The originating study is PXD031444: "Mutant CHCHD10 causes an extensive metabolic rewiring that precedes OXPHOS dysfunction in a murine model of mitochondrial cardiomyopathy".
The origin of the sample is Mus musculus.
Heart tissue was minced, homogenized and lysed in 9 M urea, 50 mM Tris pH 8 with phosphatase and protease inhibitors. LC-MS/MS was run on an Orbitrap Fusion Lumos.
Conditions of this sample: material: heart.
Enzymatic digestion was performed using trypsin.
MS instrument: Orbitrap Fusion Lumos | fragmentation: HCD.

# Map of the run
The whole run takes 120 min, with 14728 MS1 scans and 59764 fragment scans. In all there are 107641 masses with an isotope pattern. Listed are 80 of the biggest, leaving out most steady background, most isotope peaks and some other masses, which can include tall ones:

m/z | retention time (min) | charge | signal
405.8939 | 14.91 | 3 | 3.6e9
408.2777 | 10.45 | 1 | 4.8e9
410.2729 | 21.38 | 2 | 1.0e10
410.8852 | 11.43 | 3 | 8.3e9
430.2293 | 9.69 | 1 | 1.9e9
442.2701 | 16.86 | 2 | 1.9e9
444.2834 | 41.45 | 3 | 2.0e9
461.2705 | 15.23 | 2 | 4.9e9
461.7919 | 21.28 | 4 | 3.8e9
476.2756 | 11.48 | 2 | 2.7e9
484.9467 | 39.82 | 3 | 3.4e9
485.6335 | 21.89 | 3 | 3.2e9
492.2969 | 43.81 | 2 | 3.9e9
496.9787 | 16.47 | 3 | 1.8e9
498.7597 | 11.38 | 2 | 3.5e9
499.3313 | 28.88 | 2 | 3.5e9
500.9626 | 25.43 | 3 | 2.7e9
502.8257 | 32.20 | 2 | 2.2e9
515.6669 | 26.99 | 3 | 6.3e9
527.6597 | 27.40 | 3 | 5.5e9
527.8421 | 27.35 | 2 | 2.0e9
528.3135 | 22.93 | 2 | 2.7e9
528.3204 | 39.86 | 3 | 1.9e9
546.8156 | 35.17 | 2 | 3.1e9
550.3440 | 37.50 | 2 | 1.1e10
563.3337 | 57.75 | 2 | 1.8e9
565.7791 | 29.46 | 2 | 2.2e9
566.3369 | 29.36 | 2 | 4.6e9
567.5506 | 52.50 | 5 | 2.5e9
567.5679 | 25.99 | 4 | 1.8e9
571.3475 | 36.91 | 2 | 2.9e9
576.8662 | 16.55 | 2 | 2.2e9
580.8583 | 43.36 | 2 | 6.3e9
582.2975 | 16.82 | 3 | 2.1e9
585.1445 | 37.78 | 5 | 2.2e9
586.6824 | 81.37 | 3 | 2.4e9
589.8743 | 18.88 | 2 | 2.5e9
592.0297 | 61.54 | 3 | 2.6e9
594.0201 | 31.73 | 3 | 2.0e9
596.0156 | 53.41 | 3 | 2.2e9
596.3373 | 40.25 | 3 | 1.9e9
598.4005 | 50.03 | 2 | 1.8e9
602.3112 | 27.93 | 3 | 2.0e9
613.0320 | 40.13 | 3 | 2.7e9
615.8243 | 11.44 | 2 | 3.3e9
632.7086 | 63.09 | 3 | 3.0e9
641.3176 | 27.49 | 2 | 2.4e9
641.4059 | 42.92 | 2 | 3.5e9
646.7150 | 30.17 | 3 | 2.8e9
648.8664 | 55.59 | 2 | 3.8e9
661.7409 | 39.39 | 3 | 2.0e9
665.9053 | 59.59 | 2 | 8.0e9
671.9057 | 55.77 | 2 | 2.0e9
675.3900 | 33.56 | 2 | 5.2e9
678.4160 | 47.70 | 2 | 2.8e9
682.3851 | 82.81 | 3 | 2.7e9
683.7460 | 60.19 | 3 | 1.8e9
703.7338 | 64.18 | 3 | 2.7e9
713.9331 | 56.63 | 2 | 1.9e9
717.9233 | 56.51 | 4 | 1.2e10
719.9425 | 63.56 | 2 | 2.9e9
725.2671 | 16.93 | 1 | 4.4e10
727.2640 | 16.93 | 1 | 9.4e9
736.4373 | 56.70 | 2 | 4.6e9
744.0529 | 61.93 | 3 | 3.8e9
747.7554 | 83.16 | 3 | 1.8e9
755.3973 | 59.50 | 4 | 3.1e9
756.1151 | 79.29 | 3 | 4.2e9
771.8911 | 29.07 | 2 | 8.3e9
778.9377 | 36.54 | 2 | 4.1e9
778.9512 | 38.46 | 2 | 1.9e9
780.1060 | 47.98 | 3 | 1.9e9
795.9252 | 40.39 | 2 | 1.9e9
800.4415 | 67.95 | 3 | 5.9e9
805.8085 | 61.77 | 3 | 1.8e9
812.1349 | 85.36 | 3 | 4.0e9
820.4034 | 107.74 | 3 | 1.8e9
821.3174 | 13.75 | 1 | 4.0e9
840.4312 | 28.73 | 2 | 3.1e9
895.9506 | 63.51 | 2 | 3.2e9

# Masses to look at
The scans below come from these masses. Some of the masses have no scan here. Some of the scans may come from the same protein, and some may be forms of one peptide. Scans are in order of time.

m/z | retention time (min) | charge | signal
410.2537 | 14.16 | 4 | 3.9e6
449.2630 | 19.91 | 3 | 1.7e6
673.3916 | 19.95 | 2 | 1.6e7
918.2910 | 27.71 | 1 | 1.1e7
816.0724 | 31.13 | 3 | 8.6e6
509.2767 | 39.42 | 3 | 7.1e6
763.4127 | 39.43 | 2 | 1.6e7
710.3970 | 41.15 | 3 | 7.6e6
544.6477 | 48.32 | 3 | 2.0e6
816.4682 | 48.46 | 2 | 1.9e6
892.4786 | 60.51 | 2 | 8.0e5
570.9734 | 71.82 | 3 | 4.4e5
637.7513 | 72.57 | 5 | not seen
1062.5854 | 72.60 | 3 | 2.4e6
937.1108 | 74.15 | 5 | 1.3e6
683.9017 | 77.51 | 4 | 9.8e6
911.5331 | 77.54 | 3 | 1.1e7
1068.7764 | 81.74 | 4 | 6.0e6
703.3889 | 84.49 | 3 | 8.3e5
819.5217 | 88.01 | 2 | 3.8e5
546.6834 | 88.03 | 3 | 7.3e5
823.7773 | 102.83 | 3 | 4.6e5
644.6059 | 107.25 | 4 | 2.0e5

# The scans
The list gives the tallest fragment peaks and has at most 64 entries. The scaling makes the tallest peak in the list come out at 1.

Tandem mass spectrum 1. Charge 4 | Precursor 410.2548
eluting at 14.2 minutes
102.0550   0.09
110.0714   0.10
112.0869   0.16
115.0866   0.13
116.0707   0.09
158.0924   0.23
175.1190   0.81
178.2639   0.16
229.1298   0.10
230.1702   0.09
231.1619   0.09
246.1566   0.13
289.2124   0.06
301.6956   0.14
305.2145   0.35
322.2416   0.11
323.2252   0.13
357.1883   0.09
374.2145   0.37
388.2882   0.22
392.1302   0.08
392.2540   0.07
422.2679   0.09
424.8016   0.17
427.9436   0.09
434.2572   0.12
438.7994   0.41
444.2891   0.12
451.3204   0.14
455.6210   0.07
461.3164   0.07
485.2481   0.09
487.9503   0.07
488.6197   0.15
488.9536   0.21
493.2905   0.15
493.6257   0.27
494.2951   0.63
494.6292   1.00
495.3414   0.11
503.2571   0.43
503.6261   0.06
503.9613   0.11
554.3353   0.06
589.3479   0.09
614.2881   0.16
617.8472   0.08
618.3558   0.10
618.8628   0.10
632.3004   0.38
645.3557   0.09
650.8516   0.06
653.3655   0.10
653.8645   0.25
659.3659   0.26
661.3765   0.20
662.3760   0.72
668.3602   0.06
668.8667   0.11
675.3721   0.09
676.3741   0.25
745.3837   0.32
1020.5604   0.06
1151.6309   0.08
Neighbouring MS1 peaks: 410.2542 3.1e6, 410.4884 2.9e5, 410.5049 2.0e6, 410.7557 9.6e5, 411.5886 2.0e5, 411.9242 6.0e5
Peak assignments:
E immonium 102.0550
R-NH3 immonium 112.0869
y(1)-NH3 158.0924
y(1) 175.1190
y(2)-NH3 229.1298
b(1)²⁺ 231.1619
y(2) 246.1566
whole tag 305.2145
y(3)-NH3 357.1883
y(3) 374.2145
b(5)³⁺ 422.2679
b(2)-NH3²⁺ 438.7994
b(1) 461.3164
y(4)-H2O 485.2481
b(3)-NH3²⁺ 495.3414
y(4) 503.2571
y(7)²⁺ 589.3479
y(5)-H2O 614.2881
y(5) 632.3004
y(6) 745.3837
Interpretation: (tmtpro)-RK(tmtpro)LEEQAR (almost certain, 99%)

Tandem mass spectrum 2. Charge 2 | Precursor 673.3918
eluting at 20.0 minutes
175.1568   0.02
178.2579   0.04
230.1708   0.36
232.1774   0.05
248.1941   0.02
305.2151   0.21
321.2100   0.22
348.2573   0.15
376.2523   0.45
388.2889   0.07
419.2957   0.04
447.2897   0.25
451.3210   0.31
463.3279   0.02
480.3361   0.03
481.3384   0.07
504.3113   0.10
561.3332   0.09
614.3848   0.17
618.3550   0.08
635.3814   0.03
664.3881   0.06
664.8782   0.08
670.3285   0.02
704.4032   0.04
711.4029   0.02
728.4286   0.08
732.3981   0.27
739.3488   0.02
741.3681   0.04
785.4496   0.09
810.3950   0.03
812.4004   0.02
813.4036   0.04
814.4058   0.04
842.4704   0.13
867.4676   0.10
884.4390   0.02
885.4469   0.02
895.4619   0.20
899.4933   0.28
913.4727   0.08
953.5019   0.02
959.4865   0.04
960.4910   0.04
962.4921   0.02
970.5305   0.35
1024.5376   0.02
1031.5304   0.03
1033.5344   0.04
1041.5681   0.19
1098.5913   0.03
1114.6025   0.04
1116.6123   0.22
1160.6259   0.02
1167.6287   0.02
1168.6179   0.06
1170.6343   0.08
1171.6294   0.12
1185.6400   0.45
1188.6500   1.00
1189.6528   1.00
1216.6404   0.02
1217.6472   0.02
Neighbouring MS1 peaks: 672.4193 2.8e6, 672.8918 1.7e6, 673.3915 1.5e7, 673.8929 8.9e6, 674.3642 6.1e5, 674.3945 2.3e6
Peak assignments:
whole tag 305.2151
a(1) 348.2573
b(1) 376.2523
a(2) 419.2957
b(2) 447.2897
y(1) 451.3210
b(3) 504.3113
b(4) 561.3332
y(2) 614.3848
b(5) 618.3550
precursor-H2O²⁺ 664.3881
precursor-NH3²⁺ 664.8782
a(6) 704.4032
y(3)-NH3 711.4029
y(3) 728.4286
b(6) 732.3981
y(4) 785.4496
y(5) 842.4704
a(7) 867.4676
b(7) 895.4619
y(6) 899.4933
y(7)-NH3 953.5019
y(7) 970.5305
Interpretation: (tmtpro)-AAGGGNYK(tmtpro) (almost certain, 99%)

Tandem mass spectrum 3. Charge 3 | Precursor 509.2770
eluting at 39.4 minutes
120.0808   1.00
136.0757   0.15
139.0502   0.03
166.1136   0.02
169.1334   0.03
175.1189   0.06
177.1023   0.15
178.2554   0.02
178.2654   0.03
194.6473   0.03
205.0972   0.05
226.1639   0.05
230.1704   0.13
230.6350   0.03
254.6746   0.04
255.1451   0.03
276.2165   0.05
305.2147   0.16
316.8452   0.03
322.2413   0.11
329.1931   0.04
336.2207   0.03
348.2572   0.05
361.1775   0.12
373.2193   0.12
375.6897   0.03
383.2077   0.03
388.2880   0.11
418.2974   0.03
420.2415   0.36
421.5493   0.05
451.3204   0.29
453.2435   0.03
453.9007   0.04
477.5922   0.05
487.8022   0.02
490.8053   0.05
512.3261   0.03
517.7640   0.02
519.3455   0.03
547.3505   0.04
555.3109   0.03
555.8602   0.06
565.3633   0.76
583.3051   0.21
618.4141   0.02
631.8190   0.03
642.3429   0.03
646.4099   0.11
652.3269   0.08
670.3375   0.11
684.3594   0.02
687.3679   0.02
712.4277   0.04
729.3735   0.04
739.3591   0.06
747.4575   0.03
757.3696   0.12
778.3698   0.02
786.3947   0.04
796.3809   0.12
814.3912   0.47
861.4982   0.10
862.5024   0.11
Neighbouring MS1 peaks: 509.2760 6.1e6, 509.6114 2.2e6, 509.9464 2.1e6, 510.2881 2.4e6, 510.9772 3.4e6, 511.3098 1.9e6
Peak assignments:
F immonium 120.0808
Y immonium 136.0757
internal GF-CO 177.1023
internal GF 205.0972
y(1)²⁺ 226.1639
y(2)²⁺ 254.6746
whole tag 305.2147
b(1) 420.2415
y(1) 451.3204
y(3)-H2O 547.3505
a(2) 555.3109
y(3) 565.3633
b(2) 583.3051
a(3) 642.3429
b(3)-H2O 652.3269
b(3) 670.3375
y(4) 712.4277
a(4) 729.3735
b(4)-H2O 739.3591
b(4) 757.3696
a(5) 786.3947
b(5)-H2O 796.3809
b(5) 814.3912
Interpretation: (tmtpro)-DYSSGFGGK(tmtpro) (almost certain, 99%)

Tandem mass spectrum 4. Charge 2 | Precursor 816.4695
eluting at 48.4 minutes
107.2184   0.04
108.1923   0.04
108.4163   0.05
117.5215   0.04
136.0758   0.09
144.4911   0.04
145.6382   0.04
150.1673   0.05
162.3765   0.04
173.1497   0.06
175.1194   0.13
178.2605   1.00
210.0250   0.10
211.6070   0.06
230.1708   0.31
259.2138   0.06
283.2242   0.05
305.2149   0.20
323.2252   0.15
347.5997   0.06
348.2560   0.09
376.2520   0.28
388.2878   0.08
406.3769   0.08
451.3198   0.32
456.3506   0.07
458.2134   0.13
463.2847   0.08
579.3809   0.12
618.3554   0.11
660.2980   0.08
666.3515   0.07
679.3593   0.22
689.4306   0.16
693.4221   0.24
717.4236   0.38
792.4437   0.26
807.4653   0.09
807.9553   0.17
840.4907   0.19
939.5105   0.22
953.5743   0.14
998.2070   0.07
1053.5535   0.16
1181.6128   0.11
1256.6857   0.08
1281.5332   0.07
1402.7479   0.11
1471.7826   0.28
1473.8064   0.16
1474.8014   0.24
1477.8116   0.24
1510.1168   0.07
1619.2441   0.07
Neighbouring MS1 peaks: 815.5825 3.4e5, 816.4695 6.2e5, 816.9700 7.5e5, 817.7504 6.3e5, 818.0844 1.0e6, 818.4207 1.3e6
Peak assignments:
whole tag 305.2149
a(1) 348.2560
b(1) 376.2520
y(1) 451.3198
b(2) 463.2847
y(2) 579.3809
b(4) 679.3593
y(3) 693.4221
b(5) 792.4437
precursor-H2O²⁺ 807.4653
precursor-NH3²⁺ 807.9553
y(4) 840.4907
b(6) 939.5105
y(5) 953.5743
b(7) 1053.5535
b(8) 1181.6128
y(8) 1256.6857
Interpretation: (tmtpro)-ASSELFNQK(tmtpro) (almost certain, 99%)

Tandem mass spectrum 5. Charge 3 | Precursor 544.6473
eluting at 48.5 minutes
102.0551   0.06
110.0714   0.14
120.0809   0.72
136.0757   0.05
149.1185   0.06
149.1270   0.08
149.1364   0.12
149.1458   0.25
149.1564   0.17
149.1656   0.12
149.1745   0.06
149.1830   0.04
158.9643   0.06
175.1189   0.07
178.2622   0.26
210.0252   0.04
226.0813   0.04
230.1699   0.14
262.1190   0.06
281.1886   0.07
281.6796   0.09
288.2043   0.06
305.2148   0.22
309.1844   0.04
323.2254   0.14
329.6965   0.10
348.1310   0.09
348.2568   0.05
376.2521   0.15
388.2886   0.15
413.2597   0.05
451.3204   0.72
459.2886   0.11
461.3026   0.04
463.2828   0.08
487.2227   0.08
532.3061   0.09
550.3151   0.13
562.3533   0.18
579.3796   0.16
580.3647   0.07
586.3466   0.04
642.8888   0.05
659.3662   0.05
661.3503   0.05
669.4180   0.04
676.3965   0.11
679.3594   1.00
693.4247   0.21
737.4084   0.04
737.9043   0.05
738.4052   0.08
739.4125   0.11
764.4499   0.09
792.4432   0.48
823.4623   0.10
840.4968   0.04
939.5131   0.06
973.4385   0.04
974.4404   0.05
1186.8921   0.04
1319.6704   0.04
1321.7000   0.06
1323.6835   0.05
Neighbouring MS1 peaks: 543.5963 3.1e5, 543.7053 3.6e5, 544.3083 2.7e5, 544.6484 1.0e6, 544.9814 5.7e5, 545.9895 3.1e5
The same neutral mass as scan 4, in a different charge state and at about the same time. The peaks in common include scan 4's b(2), b(4), b(5), b(6), y(1), y(2), y(3) and y(4).
Peak assignments:
E immonium 102.0551
F immonium 120.0809
internal FN 262.1190
y(2)-NH3²⁺ 281.6796
whole tag 305.2148
a(1) 348.2568
b(1) 376.2521
y(1) 451.3204
b(2) 463.2828
b(3)-H2O 532.3061
b(3) 550.3151
y(2)-NH3 562.3533
y(2) 579.3796
b(4)-H2O 661.3503
y(3)-NH3 676.3965
b(4) 679.3594
y(3) 693.4247
a(5) 764.4499
b(5) 792.4432
y(4)-NH3 823.4623
y(4) 840.4968
b(6) 939.5131
Interpretation: (tmtpro)-ASSELFNQK(tmtpro) (almost certain, 99%)

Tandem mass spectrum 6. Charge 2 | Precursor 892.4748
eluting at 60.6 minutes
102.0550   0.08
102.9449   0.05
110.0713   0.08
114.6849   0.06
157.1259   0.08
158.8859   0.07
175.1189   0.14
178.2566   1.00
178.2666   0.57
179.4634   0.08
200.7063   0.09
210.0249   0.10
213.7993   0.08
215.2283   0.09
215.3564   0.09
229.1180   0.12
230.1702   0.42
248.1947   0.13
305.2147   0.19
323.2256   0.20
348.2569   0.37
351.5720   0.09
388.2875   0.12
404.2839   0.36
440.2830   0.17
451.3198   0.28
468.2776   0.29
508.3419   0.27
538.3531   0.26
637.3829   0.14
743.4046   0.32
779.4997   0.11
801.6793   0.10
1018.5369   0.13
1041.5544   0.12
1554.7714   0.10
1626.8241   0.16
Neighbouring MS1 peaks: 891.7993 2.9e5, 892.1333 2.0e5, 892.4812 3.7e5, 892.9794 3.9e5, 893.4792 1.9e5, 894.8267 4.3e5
Peak assignments:
E immonium 102.0550
whole tag 305.2147
a(1) 440.2830
y(1) 451.3198
b(1) 468.2776
y(2) 508.3419
y(3) 637.3829
b(3) 743.4046
b(5) 1018.5369
y(6) 1041.5544
Interpretation: (tmtpro)-YFQFQEEGK(tmtpro) (more likely than not, 80%)

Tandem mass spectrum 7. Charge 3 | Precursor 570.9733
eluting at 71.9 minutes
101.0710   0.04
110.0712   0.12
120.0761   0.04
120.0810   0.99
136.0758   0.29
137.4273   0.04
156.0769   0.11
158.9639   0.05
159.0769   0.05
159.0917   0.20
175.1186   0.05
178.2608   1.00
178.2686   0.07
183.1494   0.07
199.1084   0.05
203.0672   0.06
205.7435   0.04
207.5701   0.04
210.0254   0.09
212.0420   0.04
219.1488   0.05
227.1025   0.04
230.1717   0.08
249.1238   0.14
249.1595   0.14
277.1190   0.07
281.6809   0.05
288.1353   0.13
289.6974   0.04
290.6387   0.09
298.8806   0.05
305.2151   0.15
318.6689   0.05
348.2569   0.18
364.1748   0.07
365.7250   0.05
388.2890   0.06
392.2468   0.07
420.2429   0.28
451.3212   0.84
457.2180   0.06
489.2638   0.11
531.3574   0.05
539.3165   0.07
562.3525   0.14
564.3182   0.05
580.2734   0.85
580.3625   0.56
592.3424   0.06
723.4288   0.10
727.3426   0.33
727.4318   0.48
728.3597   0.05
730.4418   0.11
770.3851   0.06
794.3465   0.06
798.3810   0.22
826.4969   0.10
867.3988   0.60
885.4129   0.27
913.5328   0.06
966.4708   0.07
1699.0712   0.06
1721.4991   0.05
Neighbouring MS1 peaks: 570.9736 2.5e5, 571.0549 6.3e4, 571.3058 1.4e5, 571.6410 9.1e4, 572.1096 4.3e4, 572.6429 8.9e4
Peak assignments:
F immonium 120.0810
internal AS 159.0769
internal FE-CO 249.1238
internal FE 277.1190
y(2)-H2O²⁺ 281.6809
whole tag 305.2151
a(1) 392.2468
b(1) 420.2429
y(1) 451.3212
y(2)-H2O 562.3525
b(2) 580.2734
y(2) 580.3625
b(3) 727.3426
y(3) 727.4318
a(4) 770.3851
b(4) 798.3810
y(4) 826.4969
b(5)-H2O 867.3988
b(5) 885.4129
y(5) 913.5328
b(6)-H2O 966.4708
Interpretation: (tmtpro)-N(deam)C(cam)FASVFEK(tmtpro) (almost certain, 99%)

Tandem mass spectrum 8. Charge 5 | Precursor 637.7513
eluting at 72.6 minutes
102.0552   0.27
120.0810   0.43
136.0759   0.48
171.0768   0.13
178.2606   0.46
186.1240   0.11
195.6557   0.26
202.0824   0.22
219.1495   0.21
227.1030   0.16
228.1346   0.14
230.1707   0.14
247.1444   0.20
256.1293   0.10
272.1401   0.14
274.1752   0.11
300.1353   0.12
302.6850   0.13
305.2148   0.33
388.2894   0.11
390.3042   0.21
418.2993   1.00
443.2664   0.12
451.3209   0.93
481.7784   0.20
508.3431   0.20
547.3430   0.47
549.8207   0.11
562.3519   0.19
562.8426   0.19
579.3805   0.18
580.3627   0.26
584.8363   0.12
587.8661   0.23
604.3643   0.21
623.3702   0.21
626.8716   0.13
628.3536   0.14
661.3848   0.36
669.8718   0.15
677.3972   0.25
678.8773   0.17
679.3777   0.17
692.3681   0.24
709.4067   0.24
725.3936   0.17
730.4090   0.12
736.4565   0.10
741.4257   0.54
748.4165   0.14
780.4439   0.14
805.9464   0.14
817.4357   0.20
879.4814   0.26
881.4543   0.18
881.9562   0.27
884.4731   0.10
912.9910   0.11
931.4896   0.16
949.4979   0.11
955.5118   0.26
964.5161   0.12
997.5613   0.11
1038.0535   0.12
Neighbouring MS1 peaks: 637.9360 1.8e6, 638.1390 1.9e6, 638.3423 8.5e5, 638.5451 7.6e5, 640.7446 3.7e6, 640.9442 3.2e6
Peak assignments:
E immonium 102.0552
F immonium 120.0810
Y immonium 136.0759
internal PSA 256.1293
whole tag 305.2148
y(1) 451.3209
y(2)-NH3 562.3519
y(2) 579.3805
b(5)²⁺ 584.8363
b(6)²⁺ 628.3536
b(7)-H2O²⁺ 669.8718
b(7)²⁺ 678.8773
b(7)²⁺ isotope 679.3777
b(10)²⁺ 881.4543
b(10)²⁺ isotope 881.9562
y(6) 997.5613
Interpretation: (tmtpro)-MDK(tmtpro)NASTFEEVVQVPSAYQK(tmtpro) isolated at M+1 (highly likely, 90%)

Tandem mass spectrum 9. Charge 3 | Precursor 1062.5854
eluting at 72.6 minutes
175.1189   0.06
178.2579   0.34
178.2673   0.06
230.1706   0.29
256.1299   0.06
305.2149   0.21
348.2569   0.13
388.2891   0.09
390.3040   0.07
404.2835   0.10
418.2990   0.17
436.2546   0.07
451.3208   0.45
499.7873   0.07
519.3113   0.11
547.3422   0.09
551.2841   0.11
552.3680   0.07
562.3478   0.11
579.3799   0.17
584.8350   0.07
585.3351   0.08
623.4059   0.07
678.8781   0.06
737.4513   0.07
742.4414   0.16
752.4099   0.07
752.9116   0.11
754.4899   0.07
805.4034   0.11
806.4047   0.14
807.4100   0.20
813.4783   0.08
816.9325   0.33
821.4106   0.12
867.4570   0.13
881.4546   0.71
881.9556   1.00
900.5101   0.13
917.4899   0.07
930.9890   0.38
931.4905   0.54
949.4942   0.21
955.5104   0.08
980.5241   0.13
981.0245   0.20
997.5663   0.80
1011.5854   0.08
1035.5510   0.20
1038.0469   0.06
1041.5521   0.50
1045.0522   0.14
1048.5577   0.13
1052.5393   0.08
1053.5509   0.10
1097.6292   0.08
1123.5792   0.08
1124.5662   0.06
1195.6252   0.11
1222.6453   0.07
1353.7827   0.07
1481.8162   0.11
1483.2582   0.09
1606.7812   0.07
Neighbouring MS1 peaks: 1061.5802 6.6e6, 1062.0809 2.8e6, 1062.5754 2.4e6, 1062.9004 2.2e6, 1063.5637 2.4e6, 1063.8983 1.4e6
Peak assignments:
internal PSA 256.1299
whole tag 305.2149
b(1) 436.2546
y(1) 451.3208
b(2) 551.2841
y(2)-NH3 562.3478
y(2) 579.3799
b(5)²⁺ 584.8350
b(5)²⁺ isotope 585.3351
b(7)²⁺ 678.8781
y(3) 742.4414
b(8)²⁺ 752.4099
b(8)²⁺ isotope 752.9116
y(4) 813.4783
b(9)²⁺ 816.9325
b(10)²⁺ 881.4546
b(10)²⁺ isotope 881.9556
y(5) 900.5101
b(11)²⁺ 930.9890
b(11)²⁺ isotope 931.4905
b(12)²⁺ 980.5241
b(12)²⁺ isotope 981.0245
y(6) 997.5663
b(13)-H2O²⁺ 1035.5510
b(4) 1097.6292
Interpretation: (tmtpro)-MDK(tmtpro)NASTFEEVVQVPSAYQK(tmtpro) isolated at M+2 (highly likely, 95%)

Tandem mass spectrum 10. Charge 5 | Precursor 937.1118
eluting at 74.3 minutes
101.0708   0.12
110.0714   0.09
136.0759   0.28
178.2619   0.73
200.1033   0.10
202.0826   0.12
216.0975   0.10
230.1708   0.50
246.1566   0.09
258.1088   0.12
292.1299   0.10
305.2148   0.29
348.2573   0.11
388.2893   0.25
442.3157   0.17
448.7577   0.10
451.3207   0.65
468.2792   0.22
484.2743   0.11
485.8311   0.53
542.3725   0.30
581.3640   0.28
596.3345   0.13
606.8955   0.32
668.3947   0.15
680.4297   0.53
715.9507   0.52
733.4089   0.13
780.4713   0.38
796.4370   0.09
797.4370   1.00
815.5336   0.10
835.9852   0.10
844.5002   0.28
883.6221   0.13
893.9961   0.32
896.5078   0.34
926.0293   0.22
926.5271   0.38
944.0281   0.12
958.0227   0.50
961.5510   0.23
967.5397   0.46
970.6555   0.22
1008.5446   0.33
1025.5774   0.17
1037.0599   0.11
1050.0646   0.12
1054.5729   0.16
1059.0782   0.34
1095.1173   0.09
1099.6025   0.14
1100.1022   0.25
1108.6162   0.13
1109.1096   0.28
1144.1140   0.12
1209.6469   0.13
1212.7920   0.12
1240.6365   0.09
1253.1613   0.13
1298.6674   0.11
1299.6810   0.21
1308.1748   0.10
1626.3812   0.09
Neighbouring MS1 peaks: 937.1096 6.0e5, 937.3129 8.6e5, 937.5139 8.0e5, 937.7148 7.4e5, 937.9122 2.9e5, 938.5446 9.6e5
Peak assignments:
Q immonium 101.0708
Y immonium 136.0759
internal QA 200.1033
internal SN 202.0826
internal SQ 216.0975
internal QE 258.1088
internal YQ 292.1299
whole tag 305.2148
y(2)²⁺ 442.3157
y(1) 451.3207
b(1) 468.2792
y(3)²⁺ 485.8311
y(4)²⁺ 542.3725
b(2) 581.3640
y(5)²⁺ 606.8955
b(3) 668.3947
y(6)²⁺ 680.4297
y(7)²⁺ 715.9507
y(8)²⁺ 780.4713
b(4) 797.4370
y(9)-NH3²⁺ 835.9852
y(9)²⁺ 844.5002
y(2) 883.6221
b(11)²⁺ 893.9961
b(5) 896.5078
y(10)²⁺ 926.0293
y(10)²⁺ isotope 926.5271
b(12)²⁺ 958.0227
y(11)²⁺ 961.5510
b(6) 967.5397
y(3) 970.6555
b(13)²⁺ 1008.5446
y(12)²⁺ 1025.5774
b(14)-H2O²⁺ 1050.0646
b(7) 1054.5729
b(14)²⁺ 1059.0782
b(15)-H2O²⁺ 1099.6025
b(15)-NH3²⁺ 1100.1022
b(15)²⁺ 1108.6162
b(15)²⁺ isotope 1109.1096
y(5) 1212.7920
b(9) 1240.6365
b(19)-NH3²⁺ 1308.1748
Interpretation: (tmtpro)-YLSEVASGENK(tmtpro)QTTVSNSQQAYQEAFEISK(tmtpro)K(tmtpro) (almost certain, 99%)

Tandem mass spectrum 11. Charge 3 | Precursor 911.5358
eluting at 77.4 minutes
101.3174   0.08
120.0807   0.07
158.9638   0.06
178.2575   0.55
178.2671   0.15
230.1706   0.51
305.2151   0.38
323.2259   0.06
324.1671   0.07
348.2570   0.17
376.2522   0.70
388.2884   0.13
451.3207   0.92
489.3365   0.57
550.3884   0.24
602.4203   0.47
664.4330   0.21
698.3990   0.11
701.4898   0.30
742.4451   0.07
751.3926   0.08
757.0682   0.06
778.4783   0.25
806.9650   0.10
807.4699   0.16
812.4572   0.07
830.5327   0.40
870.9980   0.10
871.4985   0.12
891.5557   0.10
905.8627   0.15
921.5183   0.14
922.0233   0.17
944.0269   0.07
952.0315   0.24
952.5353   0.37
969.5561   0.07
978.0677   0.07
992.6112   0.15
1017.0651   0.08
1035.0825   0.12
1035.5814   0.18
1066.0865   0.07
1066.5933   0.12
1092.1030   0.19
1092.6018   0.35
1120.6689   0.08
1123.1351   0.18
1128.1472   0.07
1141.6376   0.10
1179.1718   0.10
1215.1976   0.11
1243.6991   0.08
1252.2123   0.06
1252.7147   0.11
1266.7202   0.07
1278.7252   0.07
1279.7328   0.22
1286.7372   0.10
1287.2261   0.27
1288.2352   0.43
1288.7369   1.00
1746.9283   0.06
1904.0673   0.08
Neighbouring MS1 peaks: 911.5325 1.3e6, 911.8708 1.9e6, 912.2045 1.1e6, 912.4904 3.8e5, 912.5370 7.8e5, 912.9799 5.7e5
Peak assignments:
whole tag 305.2151
a(1) 348.2570
b(1) 376.2522
y(1) 451.3207
b(2) 489.3365
y(2) 550.3884
b(3) 602.4203
y(3) 664.4330
b(4) 701.4898
b(11)²⁺ 742.4451
y(4) 778.4783
b(12)²⁺ 806.9650
b(12)²⁺ isotope 807.4699
b(5) 830.5327
b(13)²⁺ 870.9980
b(13)²⁺ isotope 871.4985
y(5) 891.5557
precursor-NH3³⁺ 905.8627
b(14)²⁺ 921.5183
b(14)²⁺ isotope 922.0233
y(14)²⁺ 952.0315
y(14)²⁺ isotope 952.5353
b(15)-NH3²⁺ 969.5561
b(15)²⁺ 978.0677
y(6) 992.6112
b(16)²⁺ 1035.0825
b(16)²⁺ isotope 1035.5814
y(16)²⁺ 1066.0865
y(16)²⁺ isotope 1066.5933
b(17)²⁺ 1092.1030
b(17)²⁺ isotope 1092.6018
y(7) 1120.6689
b(18)²⁺ 1141.6376
y(18)²⁺ 1179.1718
Interpretation: (tmtpro)-ALIVEPSRELAEQTLNNVK(tmtpro) (almost certain, 99%)

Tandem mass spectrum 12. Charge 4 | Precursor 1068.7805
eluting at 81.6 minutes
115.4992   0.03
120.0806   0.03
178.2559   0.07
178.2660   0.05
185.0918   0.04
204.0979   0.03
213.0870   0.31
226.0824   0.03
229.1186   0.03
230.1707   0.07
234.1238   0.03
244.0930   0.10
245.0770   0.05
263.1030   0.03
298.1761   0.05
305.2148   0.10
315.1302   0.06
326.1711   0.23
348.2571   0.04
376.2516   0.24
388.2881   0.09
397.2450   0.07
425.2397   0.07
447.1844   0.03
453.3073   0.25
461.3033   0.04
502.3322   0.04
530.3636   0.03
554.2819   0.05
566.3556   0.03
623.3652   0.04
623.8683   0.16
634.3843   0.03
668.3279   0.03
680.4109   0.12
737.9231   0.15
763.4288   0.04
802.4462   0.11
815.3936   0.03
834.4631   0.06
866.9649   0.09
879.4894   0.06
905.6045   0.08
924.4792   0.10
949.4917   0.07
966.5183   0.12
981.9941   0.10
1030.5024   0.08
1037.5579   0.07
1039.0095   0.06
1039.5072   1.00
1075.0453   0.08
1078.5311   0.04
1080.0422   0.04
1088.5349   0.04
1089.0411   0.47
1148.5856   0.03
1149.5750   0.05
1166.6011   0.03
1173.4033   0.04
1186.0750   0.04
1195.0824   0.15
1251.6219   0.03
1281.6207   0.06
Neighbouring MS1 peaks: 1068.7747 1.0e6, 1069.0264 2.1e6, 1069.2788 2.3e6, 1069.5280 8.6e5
Peak assignments:
F immonium 120.0806
internal PD-CO 185.0918
y(2) 204.0979
internal PD 213.0870
internal EN-H2O 226.0824
internal DI 229.1186
internal EN 244.0930
internal ED 245.0770
internal FD 263.1030
whole tag 305.2148
y(3)-H2O 315.1302
internal PDL 326.1711
a(1) 348.2571
b(1) 376.2516
internal VPDL 425.2397
y(4) 447.1844
b(3)²⁺ 453.3073
internal PK(tmtpro) 530.3636
internal PDLVE 554.2819
b(5)²⁺ 566.3556
b(6)²⁺ 623.8683
internal SK(tmtpro)N 634.3843
internal PDLVEN 668.3279
b(7)²⁺ 680.4109
b(8)²⁺ 737.9231
internal SK(tmtpro)NE 763.4288
b(9)²⁺ 802.4462
b(10)²⁺ 866.9649
y(5) 879.4894
b(3) 905.6045
b(11)²⁺ 924.4792
y(6)-NH3 949.4917
y(6) 966.5183
b(12)²⁺ 981.9941
b(13)-H2O²⁺ 1030.5024
y(7) 1037.5579
b(13)²⁺ 1039.5072
b(14)-H2O²⁺ 1080.0422
b(14)²⁺ 1089.0411
y(8)-H2O 1148.5856
y(8)-NH3 1149.5750
y(8) 1166.6011
b(16)-H2O²⁺ 1186.0750
b(16)²⁺ 1195.0824
b(17)²⁺ 1251.6219
y(9) 1281.6207
Interpretation: (tmtpro)-APK(tmtpro)PEDIDEEDDDVPDLVENFDEASK(tmtpro)NEAN (almost certain, 99%)

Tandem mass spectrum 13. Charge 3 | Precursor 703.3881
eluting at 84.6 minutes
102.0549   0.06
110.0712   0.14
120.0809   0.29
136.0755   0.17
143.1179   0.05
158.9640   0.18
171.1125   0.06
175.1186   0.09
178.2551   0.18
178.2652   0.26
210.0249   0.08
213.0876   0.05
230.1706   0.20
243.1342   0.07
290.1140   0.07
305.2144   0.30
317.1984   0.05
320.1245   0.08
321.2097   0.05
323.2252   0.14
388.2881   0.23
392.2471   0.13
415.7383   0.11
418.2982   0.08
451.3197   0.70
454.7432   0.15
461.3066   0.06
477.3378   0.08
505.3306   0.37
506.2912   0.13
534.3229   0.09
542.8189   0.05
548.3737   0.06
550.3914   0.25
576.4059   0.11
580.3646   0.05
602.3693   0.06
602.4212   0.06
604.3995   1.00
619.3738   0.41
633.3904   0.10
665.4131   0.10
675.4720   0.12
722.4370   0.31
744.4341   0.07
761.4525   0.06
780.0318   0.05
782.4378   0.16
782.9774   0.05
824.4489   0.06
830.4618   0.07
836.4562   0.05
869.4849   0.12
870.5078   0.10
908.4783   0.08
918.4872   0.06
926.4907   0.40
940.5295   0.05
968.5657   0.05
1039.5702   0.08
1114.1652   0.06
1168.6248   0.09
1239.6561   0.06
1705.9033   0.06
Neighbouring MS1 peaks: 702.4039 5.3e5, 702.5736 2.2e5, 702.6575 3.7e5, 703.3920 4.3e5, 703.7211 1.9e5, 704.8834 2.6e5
Peak assignments:
E immonium 102.0549
F immonium 120.0809
Y immonium 136.0755
whole tag 305.2144
internal FGD 320.1245
y(1) 451.3197
b(2) 506.2912
y(2) 550.3914
b(3) 619.3738
y(3) 665.4131
y(4) 722.4370
b(4) 782.4378
y(13)-H2O²⁺ 836.4562
b(5) 869.4849
b(6)-H2O 908.4783
b(6) 926.4907
y(6) 940.5295
b(7) 1039.5702
b(8) 1168.6248
b(9) 1239.6561
Interpretation: (tmtpro)-NSIYSGLEAFGDVK(tmtpro) (almost certain, 98%)

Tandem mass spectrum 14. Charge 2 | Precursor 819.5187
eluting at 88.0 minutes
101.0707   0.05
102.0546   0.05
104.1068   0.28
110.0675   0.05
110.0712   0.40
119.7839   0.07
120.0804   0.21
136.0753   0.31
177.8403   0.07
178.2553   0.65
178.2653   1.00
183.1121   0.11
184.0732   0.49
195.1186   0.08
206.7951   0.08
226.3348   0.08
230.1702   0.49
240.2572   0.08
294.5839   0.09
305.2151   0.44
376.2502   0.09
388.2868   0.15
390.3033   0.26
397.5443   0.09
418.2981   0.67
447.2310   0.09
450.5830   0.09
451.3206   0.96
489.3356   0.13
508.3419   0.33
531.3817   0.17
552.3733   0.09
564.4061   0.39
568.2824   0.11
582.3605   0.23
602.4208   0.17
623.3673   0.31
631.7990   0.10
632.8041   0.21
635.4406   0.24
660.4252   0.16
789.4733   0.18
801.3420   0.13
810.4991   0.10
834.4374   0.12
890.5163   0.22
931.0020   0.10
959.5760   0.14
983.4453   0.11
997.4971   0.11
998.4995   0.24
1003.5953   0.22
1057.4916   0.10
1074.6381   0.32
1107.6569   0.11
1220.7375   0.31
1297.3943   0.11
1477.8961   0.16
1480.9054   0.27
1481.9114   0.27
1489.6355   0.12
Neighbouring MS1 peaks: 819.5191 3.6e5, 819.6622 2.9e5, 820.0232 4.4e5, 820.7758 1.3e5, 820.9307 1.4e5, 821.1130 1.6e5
Peak assignments:
E immonium 102.0546
whole tag 305.2151
a(1) 390.3033
b(1) 418.2981
y(1) 451.3206
b(2) 531.3817
y(2) 564.4061
y(3) 635.4406
b(3) 660.4252
b(4) 789.4733
b(5) 890.5163
b(6) 1003.5953
b(7) 1074.6381
y(7) 1107.6569
y(8) 1220.7375
Interpretation: (tmtpro)-IIEETLALK(tmtpro) (almost certain, 99%)

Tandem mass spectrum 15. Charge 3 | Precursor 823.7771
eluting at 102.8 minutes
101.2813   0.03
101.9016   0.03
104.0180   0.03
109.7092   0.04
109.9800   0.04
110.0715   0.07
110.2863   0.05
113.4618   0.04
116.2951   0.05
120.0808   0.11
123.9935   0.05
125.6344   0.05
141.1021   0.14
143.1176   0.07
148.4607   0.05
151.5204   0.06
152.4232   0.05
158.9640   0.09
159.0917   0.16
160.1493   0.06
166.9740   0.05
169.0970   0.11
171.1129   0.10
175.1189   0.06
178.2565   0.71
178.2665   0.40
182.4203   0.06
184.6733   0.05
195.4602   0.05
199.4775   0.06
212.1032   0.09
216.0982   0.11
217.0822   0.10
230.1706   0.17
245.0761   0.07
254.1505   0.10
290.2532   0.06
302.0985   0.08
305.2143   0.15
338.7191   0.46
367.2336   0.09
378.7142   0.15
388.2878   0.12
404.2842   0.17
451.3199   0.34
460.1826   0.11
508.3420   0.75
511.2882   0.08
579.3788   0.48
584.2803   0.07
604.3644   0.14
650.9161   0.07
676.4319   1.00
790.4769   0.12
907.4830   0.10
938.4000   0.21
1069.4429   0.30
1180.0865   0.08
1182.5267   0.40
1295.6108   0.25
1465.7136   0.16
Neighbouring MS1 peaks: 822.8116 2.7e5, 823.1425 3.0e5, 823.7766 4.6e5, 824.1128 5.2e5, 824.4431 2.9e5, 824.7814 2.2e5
Peak assignments:
H immonium 110.0715
internal PA-CO 141.1021
internal LG-CO 143.1176
W immonium 159.0917
internal PA 169.0970
internal LG 171.1129
internal NP 212.1032
internal TN 216.0982
a(2) 217.0822
b(2) 245.0761
b(3) 302.0985
whole tag 305.2143
y(4)²⁺ 338.7191
y(1) 451.3199
y(2) 508.3420
y(3) 579.3788
y(4) 676.4319
y(5) 790.4769
b(8) 938.4000
b(9) 1069.4429
b(10) 1182.5267
b(11) 1295.6108
b(13) 1465.7136
Interpretation: DEGWLAEHMLILGITNPAGK(tmtpro) (almost certain, 99%)

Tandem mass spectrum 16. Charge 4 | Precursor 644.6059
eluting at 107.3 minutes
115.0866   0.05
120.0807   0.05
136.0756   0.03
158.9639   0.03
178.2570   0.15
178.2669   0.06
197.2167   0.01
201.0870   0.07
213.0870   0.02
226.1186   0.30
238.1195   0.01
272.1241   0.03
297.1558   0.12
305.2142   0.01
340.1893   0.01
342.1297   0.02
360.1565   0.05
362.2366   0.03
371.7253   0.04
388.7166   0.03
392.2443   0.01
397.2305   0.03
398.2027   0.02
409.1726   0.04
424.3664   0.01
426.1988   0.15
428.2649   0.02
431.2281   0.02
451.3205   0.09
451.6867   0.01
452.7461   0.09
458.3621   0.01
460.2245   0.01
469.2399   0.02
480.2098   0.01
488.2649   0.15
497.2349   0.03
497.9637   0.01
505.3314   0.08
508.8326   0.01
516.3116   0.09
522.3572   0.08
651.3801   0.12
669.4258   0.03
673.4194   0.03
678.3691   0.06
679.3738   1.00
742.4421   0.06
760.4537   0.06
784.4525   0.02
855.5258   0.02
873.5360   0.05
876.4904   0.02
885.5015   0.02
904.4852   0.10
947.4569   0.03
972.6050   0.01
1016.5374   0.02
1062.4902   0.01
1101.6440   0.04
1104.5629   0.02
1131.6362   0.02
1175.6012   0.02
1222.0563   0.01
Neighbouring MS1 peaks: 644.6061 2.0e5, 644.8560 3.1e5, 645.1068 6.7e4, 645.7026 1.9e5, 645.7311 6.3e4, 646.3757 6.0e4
Peak assignments:
F immonium 120.0807
whole tag 305.2142
b(1) 392.2443
y(1) 451.3205
b(2) 505.3314
y(2) 522.3572
y(3) 669.4258
b(4) 673.4194
b(5)-H2O 742.4421
b(5) 760.4537
y(4) 784.4525
b(6)-H2O 855.5258
b(6) 873.5360
y(5) 885.5015
b(7) 972.6050
y(6) 1016.5374
b(8) 1101.6440
Interpretation: (tmtpro)-SLPASLVEPDFVMTDFAK(tmtpro) (almost certain, 99%)

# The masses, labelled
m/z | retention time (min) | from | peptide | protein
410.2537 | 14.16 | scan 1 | (tmtpro)-RK(tmtpro)LEEQAR | Cttn
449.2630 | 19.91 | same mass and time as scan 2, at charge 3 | (tmtpro)-AAGGGNYK(tmtpro) | Ddx1
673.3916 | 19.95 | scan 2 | (tmtpro)-AAGGGNYK(tmtpro) | Ddx1
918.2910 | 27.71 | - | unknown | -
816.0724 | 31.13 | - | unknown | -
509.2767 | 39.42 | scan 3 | (tmtpro)-DYSSGFGGK(tmtpro) | Cttn
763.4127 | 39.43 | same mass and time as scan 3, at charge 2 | (tmtpro)-DYSSGFGGK(tmtpro) | Cttn
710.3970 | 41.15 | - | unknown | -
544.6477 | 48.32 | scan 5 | (tmtpro)-ASSELFNQK(tmtpro) | Hmgcs1
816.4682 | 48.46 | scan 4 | (tmtpro)-ASSELFNQK(tmtpro) | Hmgcs1
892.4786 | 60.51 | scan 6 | (tmtpro)-YFQFQEEGK(tmtpro) (uncertain) | Arpc2, if the peptide is right
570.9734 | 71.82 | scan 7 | (tmtpro)-N(deam)C(cam)FASVFEK(tmtpro) | Arpc2
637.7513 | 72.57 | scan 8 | (tmtpro)-MDK(tmtpro)NASTFEEVVQVPSAYQK(tmtpro) isolated at M+1 | Cttn
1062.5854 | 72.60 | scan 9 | (tmtpro)-MDK(tmtpro)NASTFEEVVQVPSAYQK(tmtpro) isolated at M+2 | Cttn
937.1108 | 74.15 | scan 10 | (tmtpro)-YLSEVASGENK(tmtpro)QTTVSNSQQAYQEAFEISK(tmtpro)K(tmtpro) | Ywhab
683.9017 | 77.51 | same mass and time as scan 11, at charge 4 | (tmtpro)-ALIVEPSRELAEQTLNNVK(tmtpro) | Ddx1
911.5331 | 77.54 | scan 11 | (tmtpro)-ALIVEPSRELAEQTLNNVK(tmtpro) | Ddx1
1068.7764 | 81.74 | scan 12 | (tmtpro)-APK(tmtpro)PEDIDEEDDDVPDLVENFDEASK(tmtpro)NEAN | Btf3l4
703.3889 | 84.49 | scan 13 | (tmtpro)-NSIYSGLEAFGDVK(tmtpro) | Hmgcs1
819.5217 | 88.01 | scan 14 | (tmtpro)-IIEETLALK(tmtpro) | Arpc2
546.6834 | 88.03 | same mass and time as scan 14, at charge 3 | (tmtpro)-IIEETLALK(tmtpro) | Arpc2
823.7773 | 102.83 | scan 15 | DEGWLAEHMLILGITNPAGK(tmtpro) | Pck2
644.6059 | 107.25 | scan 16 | (tmtpro)-SLPASLVEPDFVMTDFAK(tmtpro) | Uba1

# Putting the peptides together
- Scans 1, 3, 8 and 9: 3 peptides of Src substrate cortactin (Cttn, Q60598). These scans cover residues 153-161, 317-336 and 389-396 of its 546 residues.
- Scans 2 and 11: 2 peptides of ATP-dependent RNA helicase DDX1 (Ddx1, Q91VR5). These scans cover residues 289-307 and 695-702 of its 740 residues.
- Scans 4, 5 and 13: 2 peptides of Hydroxymethylglutaryl-CoA synthase, cytoplasmic (Hmgcs1, Q8JZK9). These scans cover residues 292-305 and 322-330 of its 520 residues.
- Scans 7 and 14: 2 peptides of Actin-related protein 2/3 complex subunit 2 (Arpc2, Q9CVB6). These scans cover residues 10-18 and 119-127 of its 300 residues. Scan 6 may belong here too.